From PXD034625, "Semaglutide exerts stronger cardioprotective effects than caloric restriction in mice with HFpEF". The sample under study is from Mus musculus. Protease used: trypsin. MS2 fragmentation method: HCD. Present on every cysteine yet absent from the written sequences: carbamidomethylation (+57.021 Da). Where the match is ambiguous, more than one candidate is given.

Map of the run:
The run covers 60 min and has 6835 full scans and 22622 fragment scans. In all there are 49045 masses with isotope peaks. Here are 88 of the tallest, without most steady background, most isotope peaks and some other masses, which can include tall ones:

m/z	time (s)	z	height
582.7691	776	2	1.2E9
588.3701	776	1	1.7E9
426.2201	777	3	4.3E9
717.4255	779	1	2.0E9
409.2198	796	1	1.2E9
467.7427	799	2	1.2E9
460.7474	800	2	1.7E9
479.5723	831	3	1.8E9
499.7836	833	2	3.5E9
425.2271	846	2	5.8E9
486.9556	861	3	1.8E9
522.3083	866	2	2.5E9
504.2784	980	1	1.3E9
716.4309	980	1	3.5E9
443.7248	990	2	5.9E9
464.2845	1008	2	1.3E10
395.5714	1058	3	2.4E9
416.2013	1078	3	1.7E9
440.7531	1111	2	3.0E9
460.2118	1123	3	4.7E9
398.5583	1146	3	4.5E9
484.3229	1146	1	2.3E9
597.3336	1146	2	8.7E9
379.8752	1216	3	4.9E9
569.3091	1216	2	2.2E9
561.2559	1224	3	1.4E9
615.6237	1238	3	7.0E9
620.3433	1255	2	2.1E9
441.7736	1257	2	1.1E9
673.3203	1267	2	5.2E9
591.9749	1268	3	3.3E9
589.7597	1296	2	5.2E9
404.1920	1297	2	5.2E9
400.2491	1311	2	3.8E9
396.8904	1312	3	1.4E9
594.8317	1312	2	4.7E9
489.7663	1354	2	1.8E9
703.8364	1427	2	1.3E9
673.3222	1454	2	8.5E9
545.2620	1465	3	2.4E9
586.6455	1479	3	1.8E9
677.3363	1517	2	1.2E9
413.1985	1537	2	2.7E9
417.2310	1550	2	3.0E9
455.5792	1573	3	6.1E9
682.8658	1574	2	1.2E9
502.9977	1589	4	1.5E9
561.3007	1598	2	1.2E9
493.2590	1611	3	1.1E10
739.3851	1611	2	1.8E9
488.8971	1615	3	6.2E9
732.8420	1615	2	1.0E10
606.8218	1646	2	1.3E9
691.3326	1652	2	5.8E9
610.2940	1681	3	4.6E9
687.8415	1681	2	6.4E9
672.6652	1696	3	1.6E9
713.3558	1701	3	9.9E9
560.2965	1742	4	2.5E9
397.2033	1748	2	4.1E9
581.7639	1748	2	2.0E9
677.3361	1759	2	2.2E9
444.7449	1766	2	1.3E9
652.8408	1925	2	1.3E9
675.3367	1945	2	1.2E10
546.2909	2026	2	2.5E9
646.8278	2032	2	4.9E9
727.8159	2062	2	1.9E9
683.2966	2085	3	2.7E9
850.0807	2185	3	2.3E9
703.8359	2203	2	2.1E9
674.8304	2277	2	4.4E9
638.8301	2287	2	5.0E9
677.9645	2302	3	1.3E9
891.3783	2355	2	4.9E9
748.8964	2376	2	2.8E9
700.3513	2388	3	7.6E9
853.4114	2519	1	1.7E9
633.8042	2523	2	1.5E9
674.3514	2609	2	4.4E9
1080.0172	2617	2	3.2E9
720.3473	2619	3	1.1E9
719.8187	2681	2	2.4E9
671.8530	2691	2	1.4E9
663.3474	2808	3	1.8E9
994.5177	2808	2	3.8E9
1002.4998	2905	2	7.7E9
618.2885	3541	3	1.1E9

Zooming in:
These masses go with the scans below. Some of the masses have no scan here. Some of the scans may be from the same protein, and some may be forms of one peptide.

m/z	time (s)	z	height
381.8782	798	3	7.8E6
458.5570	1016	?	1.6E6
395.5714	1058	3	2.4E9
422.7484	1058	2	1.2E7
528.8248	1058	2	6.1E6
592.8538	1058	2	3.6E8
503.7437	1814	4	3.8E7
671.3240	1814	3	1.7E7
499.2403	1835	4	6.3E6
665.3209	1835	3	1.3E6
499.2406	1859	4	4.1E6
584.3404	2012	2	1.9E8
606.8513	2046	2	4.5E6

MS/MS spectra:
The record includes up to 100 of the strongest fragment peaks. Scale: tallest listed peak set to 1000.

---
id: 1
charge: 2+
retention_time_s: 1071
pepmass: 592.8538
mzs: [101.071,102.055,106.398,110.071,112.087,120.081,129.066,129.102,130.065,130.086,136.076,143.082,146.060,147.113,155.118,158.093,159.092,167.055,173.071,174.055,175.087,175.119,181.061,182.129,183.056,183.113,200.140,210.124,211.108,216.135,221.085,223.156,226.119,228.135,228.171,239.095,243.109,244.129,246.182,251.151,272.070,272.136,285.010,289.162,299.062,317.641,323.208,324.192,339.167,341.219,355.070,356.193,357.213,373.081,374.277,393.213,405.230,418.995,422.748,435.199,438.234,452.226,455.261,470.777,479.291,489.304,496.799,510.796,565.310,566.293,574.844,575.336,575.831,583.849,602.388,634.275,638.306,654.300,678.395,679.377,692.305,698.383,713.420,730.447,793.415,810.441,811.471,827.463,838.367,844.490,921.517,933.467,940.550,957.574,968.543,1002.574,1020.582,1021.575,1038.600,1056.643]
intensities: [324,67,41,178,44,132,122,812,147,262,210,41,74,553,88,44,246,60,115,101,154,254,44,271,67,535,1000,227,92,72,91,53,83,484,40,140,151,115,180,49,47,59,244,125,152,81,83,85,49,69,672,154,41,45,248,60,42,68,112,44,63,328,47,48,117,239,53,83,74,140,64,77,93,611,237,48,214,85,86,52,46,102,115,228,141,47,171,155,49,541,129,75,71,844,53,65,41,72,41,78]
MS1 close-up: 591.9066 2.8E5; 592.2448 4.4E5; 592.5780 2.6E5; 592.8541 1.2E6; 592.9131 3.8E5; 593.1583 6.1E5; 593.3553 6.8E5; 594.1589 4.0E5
What it could be:
- QVLNQIDKVK 99%
Source protein: Alpha-2-HS-glycoprotein (Ahsg, P29699)
Peak identities:
a2: 200.140
y8: 957.574
y1-H2O: 129.102
prec-H2O²⁺: 583.849
y1: 147.113
y7: 844.490
b2: 228.135
a1: 101.071
y1-NH3: 130.086
y3: 374.277
y4: 489.304
y5: 602.388
y6: 730.447
b2-H2O: 210.124
y2: 246.182
y7-NH3: 827.463
int. LNQ: 356.193
int. NQ: 243.109
b7-H2O: 793.415
b5-NH3: 566.293
b8-H2O: 921.517
y8²⁺: 479.291
int. DK: 244.129
y6-NH3: 713.420
y7²⁺: 422.748
b2-NH3: 211.108
b6-H2O: 678.395
b3-NH3: 324.192
b3-H2O: 323.208
b9-H2O²⁺: 510.796
y9: 1056.643
b5-H2O: 565.310
int. DK-CO: 216.135
b9-NH3: 1021.575
y8-NH3: 940.550
b3: 341.219
b4-NH3: 438.234
b6-NH3: 679.377
y8-NH3²⁺: 470.777
b4: 455.261
y6-NH3²⁺: 357.213
b9: 1038.600
b9-H2O: 1020.582
y2-H2O: 228.171

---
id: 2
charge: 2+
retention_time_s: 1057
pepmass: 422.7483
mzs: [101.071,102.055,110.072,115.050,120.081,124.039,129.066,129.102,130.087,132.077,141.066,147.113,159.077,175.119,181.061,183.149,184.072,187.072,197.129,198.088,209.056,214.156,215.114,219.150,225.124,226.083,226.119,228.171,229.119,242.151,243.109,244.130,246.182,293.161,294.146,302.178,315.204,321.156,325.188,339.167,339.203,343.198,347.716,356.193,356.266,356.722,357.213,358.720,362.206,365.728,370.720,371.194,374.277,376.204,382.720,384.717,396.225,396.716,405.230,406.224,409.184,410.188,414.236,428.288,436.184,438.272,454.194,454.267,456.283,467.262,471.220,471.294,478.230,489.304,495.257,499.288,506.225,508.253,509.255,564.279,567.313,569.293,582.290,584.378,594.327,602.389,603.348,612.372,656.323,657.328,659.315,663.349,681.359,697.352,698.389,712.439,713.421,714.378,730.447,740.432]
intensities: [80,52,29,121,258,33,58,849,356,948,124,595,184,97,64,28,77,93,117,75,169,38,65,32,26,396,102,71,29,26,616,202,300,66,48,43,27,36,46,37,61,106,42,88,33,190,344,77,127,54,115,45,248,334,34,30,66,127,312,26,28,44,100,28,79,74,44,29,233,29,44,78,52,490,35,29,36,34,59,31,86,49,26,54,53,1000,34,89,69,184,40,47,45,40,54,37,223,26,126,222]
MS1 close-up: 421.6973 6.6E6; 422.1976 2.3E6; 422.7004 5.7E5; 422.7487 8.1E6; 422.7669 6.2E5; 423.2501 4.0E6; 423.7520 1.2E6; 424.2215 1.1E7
Against scan 1, the neutral mass is about 340.21 Da lighter. The two peak together, so the shorter may have broken off the longer in the ion source. The peaks in common include scan 1's y1, y2, y3, y4, y5 and y6. Shifted by that mass: scan 1's b9 to 698.389 (b6 here).
What it could be:
- NQIDKVK 99%
Source protein: Alpha-2-HS-glycoprotein (Ahsg, P29699)
Peak identities:
y5: 602.389
y1-H2O: 129.102
b2: 243.109
y1: 147.113
y4: 489.304
b2-NH3: 226.083
y1-NH3: 130.087
y6-NH3²⁺: 357.213
y2: 246.182
y3: 374.277
int. IDKV: 456.283
y6-NH3: 713.421
int. DK: 244.130
y6-H2O²⁺: 356.722
y6: 730.447
int. DKV: 343.198
prec-NH3²⁺: 414.236
b3: 356.193
imm Q: 101.071
y4-H2O: 471.294
y2-H2O: 228.171
a2: 215.114
y6²⁺: 365.728
y5-H2O: 584.378
b6: 698.389
b6-NH3: 681.359
b4-NH3: 454.194
b4: 471.220
int. QI-CO: 214.156
y6-H2O: 712.439
b3-NH3: 339.167
y3-H2O: 356.266
int. ID: 229.119
int. QI: 242.151
b5-NH3: 582.290

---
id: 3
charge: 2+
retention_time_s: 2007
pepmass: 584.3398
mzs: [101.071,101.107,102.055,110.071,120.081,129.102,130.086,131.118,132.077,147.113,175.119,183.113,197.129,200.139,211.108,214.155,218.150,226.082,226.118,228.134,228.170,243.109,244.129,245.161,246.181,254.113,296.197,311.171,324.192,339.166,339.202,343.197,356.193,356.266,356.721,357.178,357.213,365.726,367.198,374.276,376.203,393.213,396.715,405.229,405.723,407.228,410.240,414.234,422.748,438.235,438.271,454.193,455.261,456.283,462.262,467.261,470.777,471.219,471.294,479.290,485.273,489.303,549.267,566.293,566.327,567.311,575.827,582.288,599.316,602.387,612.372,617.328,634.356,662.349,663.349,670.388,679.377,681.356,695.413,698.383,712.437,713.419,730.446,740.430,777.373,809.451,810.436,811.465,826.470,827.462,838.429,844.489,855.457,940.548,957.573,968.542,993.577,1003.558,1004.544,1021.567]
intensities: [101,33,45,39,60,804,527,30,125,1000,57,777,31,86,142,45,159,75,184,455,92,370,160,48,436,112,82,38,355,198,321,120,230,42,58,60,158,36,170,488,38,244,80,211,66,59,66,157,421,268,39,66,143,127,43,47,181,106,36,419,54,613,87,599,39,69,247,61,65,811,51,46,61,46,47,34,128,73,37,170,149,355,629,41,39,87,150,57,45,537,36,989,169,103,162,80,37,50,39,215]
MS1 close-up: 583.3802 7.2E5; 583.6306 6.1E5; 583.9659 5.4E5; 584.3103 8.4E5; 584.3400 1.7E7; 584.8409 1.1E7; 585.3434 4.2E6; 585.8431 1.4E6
Compared with scan 1, the neutral mass is about 17.03 Da lighter. The peaks in common include that scan's y3, y4, y5, y6, y7, y7²⁺, y8 and y8²⁺. Shifted by that mass: that scan's b2 to 211.108, b3 to 324.192, b4 to 438.235, b9 to 1021.567.
What it could be:
- (pyro)-QVLNQIDKVK 99%
Source protein: Alpha-2-HS-glycoprotein (Ahsg, P29699)
Peak identities:
y1: 147.113
y7: 844.489
y5: 602.387
y1-H2O: 129.102
a2: 183.113
y6: 730.446
y4: 489.303
b5: 566.293
y7-NH3: 827.462
y1-NH3: 130.086
y3: 374.276
int. LN: 228.134
y2: 246.181
y7²⁺: 422.748
y8²⁺: 479.290
int. NQ: 243.109
y6-NH3: 713.419
b3: 324.192
b4: 438.235
prec-NH3²⁺: 575.827
int. LNQ: 356.193
b9: 1021.567
y8-NH3²⁺: 470.777
y8: 957.573
int. DK: 244.129
y6-NH3²⁺: 357.213
y7-NH3²⁺: 414.234
y6-H2O: 712.437
int. VLNQ: 455.261
b2: 211.108
b6: 679.377
int. IDKV: 456.283
int. DKV: 343.197
int. NQID: 471.219
y8-NH3: 940.548
imm Q: 101.071
y2-H2O: 228.170
b5-NH3: 549.267
int. LN-CO: 200.139
a3: 296.197
a4: 410.240
int. QID: 357.178
y6-H2O²⁺: 356.721
int. QIDK: 485.273
b9-H2O: 1003.558
b6-NH3: 662.349
y7-H2O: 826.470
y3-H2O: 356.266
b9-NH3: 1004.544
b7-NH3: 777.373
a9: 993.577
y4-H2O: 471.294
y6²⁺: 365.726
imm K: 101.107

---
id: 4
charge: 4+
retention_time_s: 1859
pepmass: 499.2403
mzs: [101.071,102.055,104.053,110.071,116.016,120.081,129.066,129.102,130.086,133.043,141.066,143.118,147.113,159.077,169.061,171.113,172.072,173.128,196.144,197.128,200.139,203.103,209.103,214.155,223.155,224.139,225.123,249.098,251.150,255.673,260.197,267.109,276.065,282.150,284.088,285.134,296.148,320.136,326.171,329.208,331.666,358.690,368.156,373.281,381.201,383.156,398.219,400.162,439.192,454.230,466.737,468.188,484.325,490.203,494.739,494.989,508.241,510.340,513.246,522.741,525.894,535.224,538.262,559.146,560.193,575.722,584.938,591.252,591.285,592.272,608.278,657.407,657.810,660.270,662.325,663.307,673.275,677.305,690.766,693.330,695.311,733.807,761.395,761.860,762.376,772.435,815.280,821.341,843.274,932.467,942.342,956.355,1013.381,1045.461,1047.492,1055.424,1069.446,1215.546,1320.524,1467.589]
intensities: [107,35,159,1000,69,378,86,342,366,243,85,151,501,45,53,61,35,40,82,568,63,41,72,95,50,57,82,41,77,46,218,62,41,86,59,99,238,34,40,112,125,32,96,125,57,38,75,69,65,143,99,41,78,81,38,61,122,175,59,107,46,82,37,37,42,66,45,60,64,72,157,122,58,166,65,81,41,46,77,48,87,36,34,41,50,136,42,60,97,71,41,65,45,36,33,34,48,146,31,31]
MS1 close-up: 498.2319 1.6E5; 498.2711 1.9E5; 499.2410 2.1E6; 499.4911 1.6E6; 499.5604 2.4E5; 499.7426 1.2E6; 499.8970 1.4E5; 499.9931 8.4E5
What it could be:
- QLTEHAVE(-h2o)GDCDFHILK 55%
- QLTEHAVEGD(-h2o)CDFHILK 30%
Source protein: Alpha-2-HS-glycoprotein (Ahsg, P29699)
Peak identities (best match):
imm H: 110.071
y1: 147.113
imm F: 120.081
y1-NH3: 130.086
y1-H2O: 129.102
imm C(cam): 133.043
b5-H2O²⁺: 296.148
y2: 260.197
y4: 510.340
b12-H2O²⁺: 660.270
y10²⁺: 608.278
int. AV-CO: 143.118
y10: 1215.546
b4-H2O: 454.230
y6: 772.435
b6-H2O²⁺: 331.666
y3: 373.281
y5: 657.407
y13³⁺: 508.241
y5²⁺: 329.208
b10-H2O²⁺: 522.741
a1: 101.071
y7²⁺: 466.737
int. FH: 285.134
int. TEH: 368.156
a2: 214.155
int. E(-h2o)G-CO: 141.066
b2-NH3: 225.123
b6-NH3: 663.307
int. HI: 251.150
int. FHI: 398.219
b5-NH3: 592.272
int. HA: 209.103
y7: 932.467
int. DFH: 400.162
b6-H2O: 662.325
int. TEHA: 439.192
b5-H2O: 591.285
int. EH: 267.109
prec-NH3⁴⁺: 494.989
int. AV: 171.113
int. DFHI: 513.246
int. E(-h2o)GD: 284.088
y11²⁺: 657.810
b7-H2O²⁺: 381.201
b2-H2O: 224.139
int. E(-h2o)G: 169.061
int. HI-CO: 223.155
b7-NH3: 762.376
y12²⁺: 693.330
y4²⁺: 255.673
y15³⁺: 584.938
int. CDFH: 560.193
y13²⁺: 761.860
int. DC: 276.065
int. EH-H2O: 249.098
b3-NH3: 326.171
prec-H2O⁴⁺: 494.739
int. VE(-h2o)GD: 383.156
b13-H2O²⁺: 733.807
b10-NH3: 1045.461
imm E: 102.055
b7-H2O: 761.395
y8: 1047.492
b12-NH3: 1320.524
b13-NH3: 1467.589

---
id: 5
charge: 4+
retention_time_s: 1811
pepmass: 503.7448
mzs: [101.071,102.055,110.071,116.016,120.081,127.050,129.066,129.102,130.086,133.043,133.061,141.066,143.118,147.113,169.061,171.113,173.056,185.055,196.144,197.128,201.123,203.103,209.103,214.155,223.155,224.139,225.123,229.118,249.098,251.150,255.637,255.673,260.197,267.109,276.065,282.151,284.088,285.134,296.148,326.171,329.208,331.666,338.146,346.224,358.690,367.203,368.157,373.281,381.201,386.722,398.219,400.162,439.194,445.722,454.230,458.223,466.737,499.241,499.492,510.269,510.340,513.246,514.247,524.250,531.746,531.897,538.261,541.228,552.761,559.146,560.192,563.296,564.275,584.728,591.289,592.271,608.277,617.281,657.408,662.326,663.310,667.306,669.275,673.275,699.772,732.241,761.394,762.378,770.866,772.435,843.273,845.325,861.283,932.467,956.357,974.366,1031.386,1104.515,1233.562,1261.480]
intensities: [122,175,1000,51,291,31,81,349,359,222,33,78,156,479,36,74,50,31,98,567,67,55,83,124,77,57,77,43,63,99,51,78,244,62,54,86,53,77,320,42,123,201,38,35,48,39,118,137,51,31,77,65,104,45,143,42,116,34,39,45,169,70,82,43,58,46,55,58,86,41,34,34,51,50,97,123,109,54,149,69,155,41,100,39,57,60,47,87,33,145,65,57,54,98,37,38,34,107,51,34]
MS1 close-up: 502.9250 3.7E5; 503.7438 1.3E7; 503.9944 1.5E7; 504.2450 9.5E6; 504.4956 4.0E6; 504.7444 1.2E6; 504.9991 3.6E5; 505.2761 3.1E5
What it could be:
- QLTEHAVEGDCDFHILK 99%
Source protein: Alpha-2-HS-glycoprotein (Ahsg, P29699)
Peak identities:
imm H: 110.071
y1: 147.113
y1-NH3: 130.086
y1-H2O: 129.102
b5-H2O²⁺: 296.148
imm F: 120.081
y2: 260.197
imm C(cam): 133.043
b6-H2O²⁺: 331.666
imm E: 102.055
y4: 510.340
int. AV-CO: 143.118
b6-NH3: 663.310
y5: 657.408
y6: 772.435
b4-H2O: 454.230
y3: 373.281
a2: 214.155
y5²⁺: 329.208
b5-NH3: 592.271
a1: 101.071
int. TEH: 368.157
y7²⁺: 466.737
y10-H2O²⁺: 608.277
y9: 1104.515
int. TEHA: 439.194
b12-H2O²⁺: 669.275
int. HI: 251.150
y7: 932.467
b5-H2O: 591.289
b7-NH3: 762.378
y9²⁺: 552.761
int. HA: 209.103
y13³⁺: 514.247
y4²⁺: 255.673
int. FHI: 398.219
int. FH: 285.134
b2-NH3: 225.123
int. HI-CO: 223.155
int. AV: 171.113
int. DFHI: 513.246
b6-H2O: 662.326
int. VE-CO: 201.123
int. DFH: 400.162
int. EH-H2O: 249.098
int. EH: 267.109
b10-H2O²⁺: 531.746
b2-H2O: 224.139
int. DC: 276.065
y10²⁺: 617.281
b7-H2O²⁺: 381.201
y10: 1233.562
int. GD: 173.056
b7-H2O: 761.394
b8-H2O²⁺: 445.722
int. VE: 229.118
y8²⁺: 524.250
b3-NH3: 326.171
y7-NH3²⁺: 458.223
prec-NH3⁴⁺: 499.492
int. EHA: 338.146
prec-H2O⁴⁺: 499.241
int. CDFH: 560.192
y13²⁺: 770.866
y6²⁺: 386.722

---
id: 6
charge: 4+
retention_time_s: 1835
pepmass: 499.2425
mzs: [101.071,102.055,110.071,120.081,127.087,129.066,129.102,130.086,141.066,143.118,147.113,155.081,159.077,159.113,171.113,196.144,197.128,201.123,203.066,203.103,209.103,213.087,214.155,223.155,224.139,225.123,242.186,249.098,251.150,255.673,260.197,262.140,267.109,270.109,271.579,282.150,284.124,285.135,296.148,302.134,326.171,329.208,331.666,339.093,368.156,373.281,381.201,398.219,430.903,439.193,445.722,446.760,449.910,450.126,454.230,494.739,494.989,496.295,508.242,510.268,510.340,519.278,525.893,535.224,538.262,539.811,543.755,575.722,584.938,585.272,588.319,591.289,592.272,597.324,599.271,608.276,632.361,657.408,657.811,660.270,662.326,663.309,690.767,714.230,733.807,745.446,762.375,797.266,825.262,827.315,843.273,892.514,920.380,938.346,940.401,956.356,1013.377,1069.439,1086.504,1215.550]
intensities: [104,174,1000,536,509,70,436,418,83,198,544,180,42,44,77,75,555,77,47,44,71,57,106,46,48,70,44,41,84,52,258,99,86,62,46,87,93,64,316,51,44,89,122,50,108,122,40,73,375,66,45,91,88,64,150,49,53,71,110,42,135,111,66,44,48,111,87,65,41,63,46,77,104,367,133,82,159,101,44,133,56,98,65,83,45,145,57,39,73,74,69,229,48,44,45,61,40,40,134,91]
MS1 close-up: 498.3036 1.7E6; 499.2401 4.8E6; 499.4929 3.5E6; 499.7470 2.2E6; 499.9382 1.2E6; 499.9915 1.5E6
What it could be:
- QLTEHAVEGD(-h2o)CDFHILK 50%
- QLTEHAVEGDCD(-h2o)FHILK 40%
Source protein: Alpha-2-HS-glycoprotein (Ahsg, P29699)
Peak identities (best match):
imm H: 110.071
y1: 147.113
imm F: 120.081
y1-H2O: 129.102
y1-NH3: 130.086
b5-H2O²⁺: 296.148
y2: 260.197
int. AV-CO: 143.118
imm E: 102.055
b4-H2O: 454.230
y4: 510.340
y9: 1086.504
y10-H2O²⁺: 599.271
b12-H2O²⁺: 660.270
y3: 373.281
b6-H2O²⁺: 331.666
y13³⁺: 508.242
int. TEH: 368.156
a2: 214.155
a1: 101.071
b5-NH3: 592.272
y5: 657.408
b6-NH3: 663.309
y10: 1215.550
y5²⁺: 329.208
y9²⁺: 543.755
int. EH: 267.109
int. HI: 251.150
y10²⁺: 608.276
b5-H2O: 591.289
int. AV: 171.113
int. FHI: 398.219
int. HA: 209.103
b2-NH3: 225.123
int. TEHA: 439.193
int. FH: 285.135
y15³⁺ isotope: 585.272
b7-NH3: 762.375
b6-H2O: 662.326
prec-NH3⁴⁺: 494.989
y4²⁺: 255.673
prec-H2O⁴⁺: 494.739
b2-H2O: 224.139
int. HI-CO: 223.155
b8-H2O²⁺: 445.722
b13-H2O²⁺: 733.807
b3-NH3: 326.171
y11²⁺: 657.811
y2-H2O: 242.186
y15³⁺: 584.938
int. EH-H2O: 249.098
b7-H2O²⁺: 381.201

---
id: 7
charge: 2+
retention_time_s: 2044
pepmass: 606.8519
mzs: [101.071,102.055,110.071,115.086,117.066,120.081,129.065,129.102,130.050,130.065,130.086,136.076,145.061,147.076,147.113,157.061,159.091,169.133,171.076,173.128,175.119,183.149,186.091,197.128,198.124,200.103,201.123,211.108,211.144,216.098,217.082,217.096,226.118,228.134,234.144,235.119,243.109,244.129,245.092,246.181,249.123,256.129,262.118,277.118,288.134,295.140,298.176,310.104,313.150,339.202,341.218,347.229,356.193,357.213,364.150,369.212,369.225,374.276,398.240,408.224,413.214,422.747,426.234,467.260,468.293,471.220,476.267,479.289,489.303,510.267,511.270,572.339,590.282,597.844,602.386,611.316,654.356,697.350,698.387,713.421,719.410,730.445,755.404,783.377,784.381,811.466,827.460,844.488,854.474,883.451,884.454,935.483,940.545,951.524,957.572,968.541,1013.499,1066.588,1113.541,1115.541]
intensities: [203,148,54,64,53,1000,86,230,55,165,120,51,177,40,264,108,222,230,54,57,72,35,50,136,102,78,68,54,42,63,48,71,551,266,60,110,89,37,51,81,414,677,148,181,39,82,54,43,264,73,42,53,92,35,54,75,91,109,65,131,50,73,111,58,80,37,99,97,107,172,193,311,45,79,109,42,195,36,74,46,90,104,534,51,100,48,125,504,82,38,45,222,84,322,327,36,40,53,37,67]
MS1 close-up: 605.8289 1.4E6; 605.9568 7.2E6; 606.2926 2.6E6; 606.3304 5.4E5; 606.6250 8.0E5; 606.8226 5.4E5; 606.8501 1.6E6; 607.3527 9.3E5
Against scan 1, the neutral mass is about 28.00 Da heavier. The peaks in common include that scan's y3, y4, y5, y6, y7, y7²⁺, y8 and y8²⁺. Shifted by that mass: scan 1's b2 to 256.129, b3 to 369.212, b9 to 1066.588.
What it could be:
- (fo)-QVLNQIDKVK 90%
Source protein: Alpha-2-HS-glycoprotein (Ahsg, P29699)
Peak identities:
b2: 256.129
y7: 844.488
y8: 957.572
a2: 228.134
y1: 147.113
y1-H2O: 129.102
imm Q: 101.071
y7-NH3: 827.460
y1-NH3: 130.086
y5: 602.386
y3: 374.276
b1: 157.061
y4: 489.303
y6: 730.445
y8²⁺: 479.289
int. LNQ: 356.193
a1: 129.065
y8-NH3: 940.545
y2: 246.181
prec-H2O²⁺: 597.844
b3: 369.212
y7²⁺: 422.747
b9: 1066.588
y6-NH3: 713.421
b5: 611.316
a3: 341.218
int. NQID: 471.220
y6-NH3²⁺: 357.213

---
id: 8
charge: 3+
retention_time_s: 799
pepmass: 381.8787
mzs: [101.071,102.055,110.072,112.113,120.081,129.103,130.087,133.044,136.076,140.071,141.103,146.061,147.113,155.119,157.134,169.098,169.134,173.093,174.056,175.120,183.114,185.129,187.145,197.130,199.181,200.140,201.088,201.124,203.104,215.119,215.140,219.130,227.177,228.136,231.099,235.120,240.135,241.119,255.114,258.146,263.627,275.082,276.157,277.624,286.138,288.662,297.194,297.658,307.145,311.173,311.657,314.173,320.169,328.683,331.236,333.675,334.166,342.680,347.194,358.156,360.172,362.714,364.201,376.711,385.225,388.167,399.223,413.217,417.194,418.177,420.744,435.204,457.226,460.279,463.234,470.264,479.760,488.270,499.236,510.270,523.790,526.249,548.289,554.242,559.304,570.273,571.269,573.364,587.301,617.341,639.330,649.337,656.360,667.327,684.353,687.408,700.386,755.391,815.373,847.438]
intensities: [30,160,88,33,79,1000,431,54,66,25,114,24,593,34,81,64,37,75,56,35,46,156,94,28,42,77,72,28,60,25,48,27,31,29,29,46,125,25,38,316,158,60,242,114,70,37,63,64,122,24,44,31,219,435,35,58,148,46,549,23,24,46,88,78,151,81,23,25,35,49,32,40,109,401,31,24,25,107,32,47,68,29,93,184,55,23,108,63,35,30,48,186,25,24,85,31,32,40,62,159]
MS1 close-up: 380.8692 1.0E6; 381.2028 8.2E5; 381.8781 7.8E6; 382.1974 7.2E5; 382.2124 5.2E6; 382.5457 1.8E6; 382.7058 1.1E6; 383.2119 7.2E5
What it could be:
- PAKCNLLAEK 99%
Source protein: Alpha-2-HS-glycoprotein (Ahsg, P29699)
Peak identities:
y1-H2O: 129.103
y1: 147.113
y3: 347.194
y1-NH3: 130.087
y4: 460.279
y2-H2O: 258.146
y2: 276.157
b5-NH3: 554.242
imm E: 102.055
y7: 847.438
int. LA: 185.129
b6-NH3²⁺: 334.166
b5-NH3²⁺: 277.624
a2: 141.103
b4: 457.226
b5: 571.269
y8²⁺: 488.270
b6: 684.353
int. LA-CO: 157.134
int. CNL: 388.167
int. AK: 200.140
int. AE-CO: 173.093
int. AE: 201.088
b5²⁺: 286.138
y9²⁺: 523.790
b2: 169.098
y5: 573.364
b3: 297.194
int. CN: 275.082
b6-H2O²⁺: 333.675
imm C(cam): 133.044
b6²⁺: 342.680
int. LL-CO: 199.181
y6: 687.408
int. LL: 227.177
int. LAE: 314.173
int. NL: 228.136
y8-NH3²⁺: 479.760
a6: 656.360
b6-NH3: 667.327
int. AKC: 360.172
b7²⁺: 399.223

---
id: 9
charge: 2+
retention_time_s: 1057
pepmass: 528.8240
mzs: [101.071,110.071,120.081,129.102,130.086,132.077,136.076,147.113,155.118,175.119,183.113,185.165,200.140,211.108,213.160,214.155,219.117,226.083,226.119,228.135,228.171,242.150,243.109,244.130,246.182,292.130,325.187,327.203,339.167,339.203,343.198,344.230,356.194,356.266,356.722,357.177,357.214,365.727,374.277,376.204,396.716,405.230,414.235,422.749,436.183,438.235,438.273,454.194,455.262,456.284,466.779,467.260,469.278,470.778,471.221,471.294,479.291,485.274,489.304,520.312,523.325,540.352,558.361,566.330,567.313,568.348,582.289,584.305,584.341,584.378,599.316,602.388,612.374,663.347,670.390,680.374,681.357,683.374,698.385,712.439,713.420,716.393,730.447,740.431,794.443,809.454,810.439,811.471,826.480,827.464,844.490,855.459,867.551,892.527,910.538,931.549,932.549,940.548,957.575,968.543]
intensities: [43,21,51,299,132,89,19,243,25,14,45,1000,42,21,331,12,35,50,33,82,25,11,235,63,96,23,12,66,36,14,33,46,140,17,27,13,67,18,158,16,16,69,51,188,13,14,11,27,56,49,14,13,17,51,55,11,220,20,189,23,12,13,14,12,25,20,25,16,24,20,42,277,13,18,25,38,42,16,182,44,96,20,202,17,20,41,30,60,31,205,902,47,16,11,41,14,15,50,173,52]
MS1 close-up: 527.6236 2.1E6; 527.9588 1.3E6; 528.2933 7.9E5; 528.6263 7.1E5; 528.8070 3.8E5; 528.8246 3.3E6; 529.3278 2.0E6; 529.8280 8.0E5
Relative to scan 1, the neutral mass is about 128.06 Da lighter. The two peak together, so the shorter may have broken off the longer in the ion source. The peaks in common include that scan's y3, y4, y5, y6, y7, y7²⁺, y8 and y8²⁺. Moved by the same mass: that scan's b3 to 213.160 (b2 here), b4 to 327.203 (b3 here), b9 to 910.538 (b8 here).
What it could be:
- VLNQIDKVK 99%
Source protein: Alpha-2-HS-glycoprotein (Ahsg, P29699)
Peak identities:
a2: 185.165
y7: 844.490
b2: 213.160
y1-H2O: 129.102
y5: 602.388
y1: 147.113
int. NQ: 243.109
y8²⁺: 479.291
y7-NH3: 827.464
y6: 730.447
y4: 489.304
y7²⁺: 422.749
y8: 957.575
y3: 374.277
int. LNQ: 356.194
y1-NH3: 130.086
y2: 246.182
y6-NH3: 713.420
int. LN: 228.135
y6-NH3²⁺: 357.214
b3: 327.203
int. DK: 244.130
b7: 811.471
b4: 455.262
int. NQID: 471.221
y7-NH3²⁺: 414.235
y8-NH3²⁺: 470.778
y8-NH3: 940.548
int. IDKV: 456.284
y6-H2O: 712.439
imm Q: 101.071
int. LN-CO: 200.140
b8: 910.538
int. DKV: 343.198
y7-H2O: 826.480
y6-H2O²⁺: 356.722
y2-H2O: 228.171
prec-NH3²⁺: 520.312
int. QIDK: 485.274
y5-H2O: 584.378
b5: 568.348
b7-NH3: 794.443
y6²⁺: 365.727
y3-H2O: 356.266
int. LNQI: 469.278
b6: 683.374
b4-NH3: 438.235
int. QID: 357.177
a5: 540.352
int. QI-CO: 214.155
y4-H2O: 471.294
b8-H2O: 892.527
int. QI: 242.150

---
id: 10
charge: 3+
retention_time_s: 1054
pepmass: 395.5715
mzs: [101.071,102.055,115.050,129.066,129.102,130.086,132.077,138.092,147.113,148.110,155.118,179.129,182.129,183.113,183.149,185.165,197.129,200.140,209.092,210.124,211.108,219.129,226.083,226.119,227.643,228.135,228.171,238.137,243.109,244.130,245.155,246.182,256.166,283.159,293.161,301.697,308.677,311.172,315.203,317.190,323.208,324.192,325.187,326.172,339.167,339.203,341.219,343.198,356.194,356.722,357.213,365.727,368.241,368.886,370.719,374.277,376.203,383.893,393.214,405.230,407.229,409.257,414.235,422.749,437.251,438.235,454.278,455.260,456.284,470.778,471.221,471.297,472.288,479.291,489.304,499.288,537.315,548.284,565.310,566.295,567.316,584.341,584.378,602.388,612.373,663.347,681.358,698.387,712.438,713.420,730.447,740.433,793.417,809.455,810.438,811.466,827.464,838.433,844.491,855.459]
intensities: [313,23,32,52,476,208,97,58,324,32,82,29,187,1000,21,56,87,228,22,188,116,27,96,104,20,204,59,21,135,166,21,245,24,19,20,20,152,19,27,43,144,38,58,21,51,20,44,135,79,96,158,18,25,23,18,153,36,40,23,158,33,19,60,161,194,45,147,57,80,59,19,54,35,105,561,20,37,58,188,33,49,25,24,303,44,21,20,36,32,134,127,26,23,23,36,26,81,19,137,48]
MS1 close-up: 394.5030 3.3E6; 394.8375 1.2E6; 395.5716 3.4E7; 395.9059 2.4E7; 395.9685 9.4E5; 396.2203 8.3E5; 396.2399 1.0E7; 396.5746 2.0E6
Same neutral mass as scan 1, in a different charge state and at about the same time. Shared peaks include that scan's y2, y3, y4, y5, y6, y7, y7²⁺ and y8²⁺.
What it could be:
- QVLNQIDKVK 99%
Source protein: Alpha-2-HS-glycoprotein (Ahsg, P29699)
Peak identities:
y4: 489.304
y1-H2O: 129.102
y1: 147.113
a1: 101.071
y5: 602.388
y2: 246.182
a2: 200.140
y1-NH3: 130.086
b2: 228.135
b4-H2O: 437.251
b2-H2O: 210.124
b5-H2O: 565.310
int. DK: 244.130
y7²⁺: 422.749
y6-NH3²⁺: 357.213
y3: 374.277
b3-H2O: 323.208
y7: 844.491
int. NQ: 243.109
int. DKV: 343.198
y6-NH3: 713.420
y6: 730.447
b2-NH3: 211.108
y8²⁺: 479.291
y6-H2O²⁺: 356.722
y7-NH3: 827.464
int. IDKV: 456.284
int. LNQ: 356.194
y7-NH3²⁺: 414.235
y8-NH3²⁺: 470.778
y2-H2O: 228.171
b4: 455.260
y4-H2O: 471.297
b4-NH3: 438.235
b3: 341.219
b3-NH3: 324.192
b5-NH3: 566.295
y6-H2O: 712.438
y3-NH3²⁺: 179.129
y5-H2O: 584.378
b7-H2O: 793.417
y4²⁺: 245.155
y5²⁺: 301.697
int. NQID: 471.221
y6²⁺: 365.727

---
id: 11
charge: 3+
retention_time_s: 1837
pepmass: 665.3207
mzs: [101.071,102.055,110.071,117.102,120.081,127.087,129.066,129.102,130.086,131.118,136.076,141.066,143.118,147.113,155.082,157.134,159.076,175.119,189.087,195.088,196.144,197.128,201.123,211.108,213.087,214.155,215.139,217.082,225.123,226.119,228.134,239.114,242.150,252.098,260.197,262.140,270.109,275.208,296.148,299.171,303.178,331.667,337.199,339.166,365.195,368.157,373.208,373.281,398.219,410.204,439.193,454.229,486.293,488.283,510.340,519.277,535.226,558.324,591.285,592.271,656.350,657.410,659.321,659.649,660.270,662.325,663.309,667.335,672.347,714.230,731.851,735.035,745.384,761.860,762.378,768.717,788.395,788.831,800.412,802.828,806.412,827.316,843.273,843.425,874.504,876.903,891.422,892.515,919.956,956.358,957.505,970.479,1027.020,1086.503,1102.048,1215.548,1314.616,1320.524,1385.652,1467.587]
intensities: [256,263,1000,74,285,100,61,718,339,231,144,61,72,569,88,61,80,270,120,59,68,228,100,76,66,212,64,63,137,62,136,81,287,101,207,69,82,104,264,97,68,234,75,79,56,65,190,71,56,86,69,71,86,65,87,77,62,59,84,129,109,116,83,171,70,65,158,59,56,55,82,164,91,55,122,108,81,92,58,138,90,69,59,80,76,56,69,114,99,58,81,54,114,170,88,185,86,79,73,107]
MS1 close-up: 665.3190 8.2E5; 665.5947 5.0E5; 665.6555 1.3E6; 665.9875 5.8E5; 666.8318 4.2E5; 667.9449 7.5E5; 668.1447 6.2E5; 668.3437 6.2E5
What it could be:
- QLTEHAVEGD(-h2o)CDFHILK 45%
- QLTEHAVEGDCD(-h2o)FHILK 45%
Source protein: Alpha-2-HS-glycoprotein (Ahsg, P29699)
Peak identities (best match):
imm H: 110.071
y1-H2O: 129.102
y1: 147.113
y1-NH3: 130.086
b2: 242.150
imm F: 120.081
b5-H2O²⁺: 296.148
imm E: 102.055
a1: 101.071
b6-H2O²⁺: 331.667
int. LT-H2O: 197.128
a2: 214.155
y2: 260.197
y10: 1215.548
prec-NH3³⁺: 659.649
y9: 1086.503
b6-NH3: 663.309
b14-NH3²⁺: 802.828
b2-NH3: 225.123
b5-NH3: 592.271
b7-NH3: 762.378
y5: 657.410
b13-NH3: 1467.587
y4: 510.340
y11: 1314.616
b5-H2O: 591.285
prec-H2O³⁺: 659.321
b12-NH3: 1320.524
y12: 1385.652
y3: 373.281
b4-H2O: 454.229
b12-H2O²⁺: 660.270
b8-NH3: 891.422
int. TEHA: 439.193
b6-H2O: 662.325
int. TEH: 368.157
int. LT: 215.139
y15²⁺: 876.903
int. FHI: 398.219
y13²⁺: 761.860

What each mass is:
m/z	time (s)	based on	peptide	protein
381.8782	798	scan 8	PAKCNLLAEK	Ahsg
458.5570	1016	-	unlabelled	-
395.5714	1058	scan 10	QVLNQIDKVK	Ahsg
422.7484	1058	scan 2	NQIDKVK	Ahsg
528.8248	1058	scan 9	VLNQIDKVK	Ahsg
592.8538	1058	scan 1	QVLNQIDKVK	Ahsg
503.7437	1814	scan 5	QLTEHAVEGDCDFHILK	Ahsg
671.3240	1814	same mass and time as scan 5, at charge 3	QLTEHAVEGDCDFHILK	Ahsg
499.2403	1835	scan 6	QLTEHAVEGD(-h2o)CDFHILK (site uncertain)	Ahsg
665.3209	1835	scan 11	QLTEHAVEGD(-h2o)CDFHILK (site uncertain)	Ahsg
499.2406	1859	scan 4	QLTEHAVE(-h2o)GDCDFHILK (site uncertain)	Ahsg
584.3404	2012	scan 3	(pyro)-QVLNQIDKVK	Ahsg
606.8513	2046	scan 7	(fo)-QVLNQIDKVK	Ahsg

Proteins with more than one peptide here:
- Scans 1, 2, 3, 4, 5, 6, 7, 8, 9, 10 and 11: 5 peptides of Alpha-2-HS-glycoprotein (Ahsg, P29699). These scans cover residues 58-67, 104-120 and 216-225 of its 345 residues.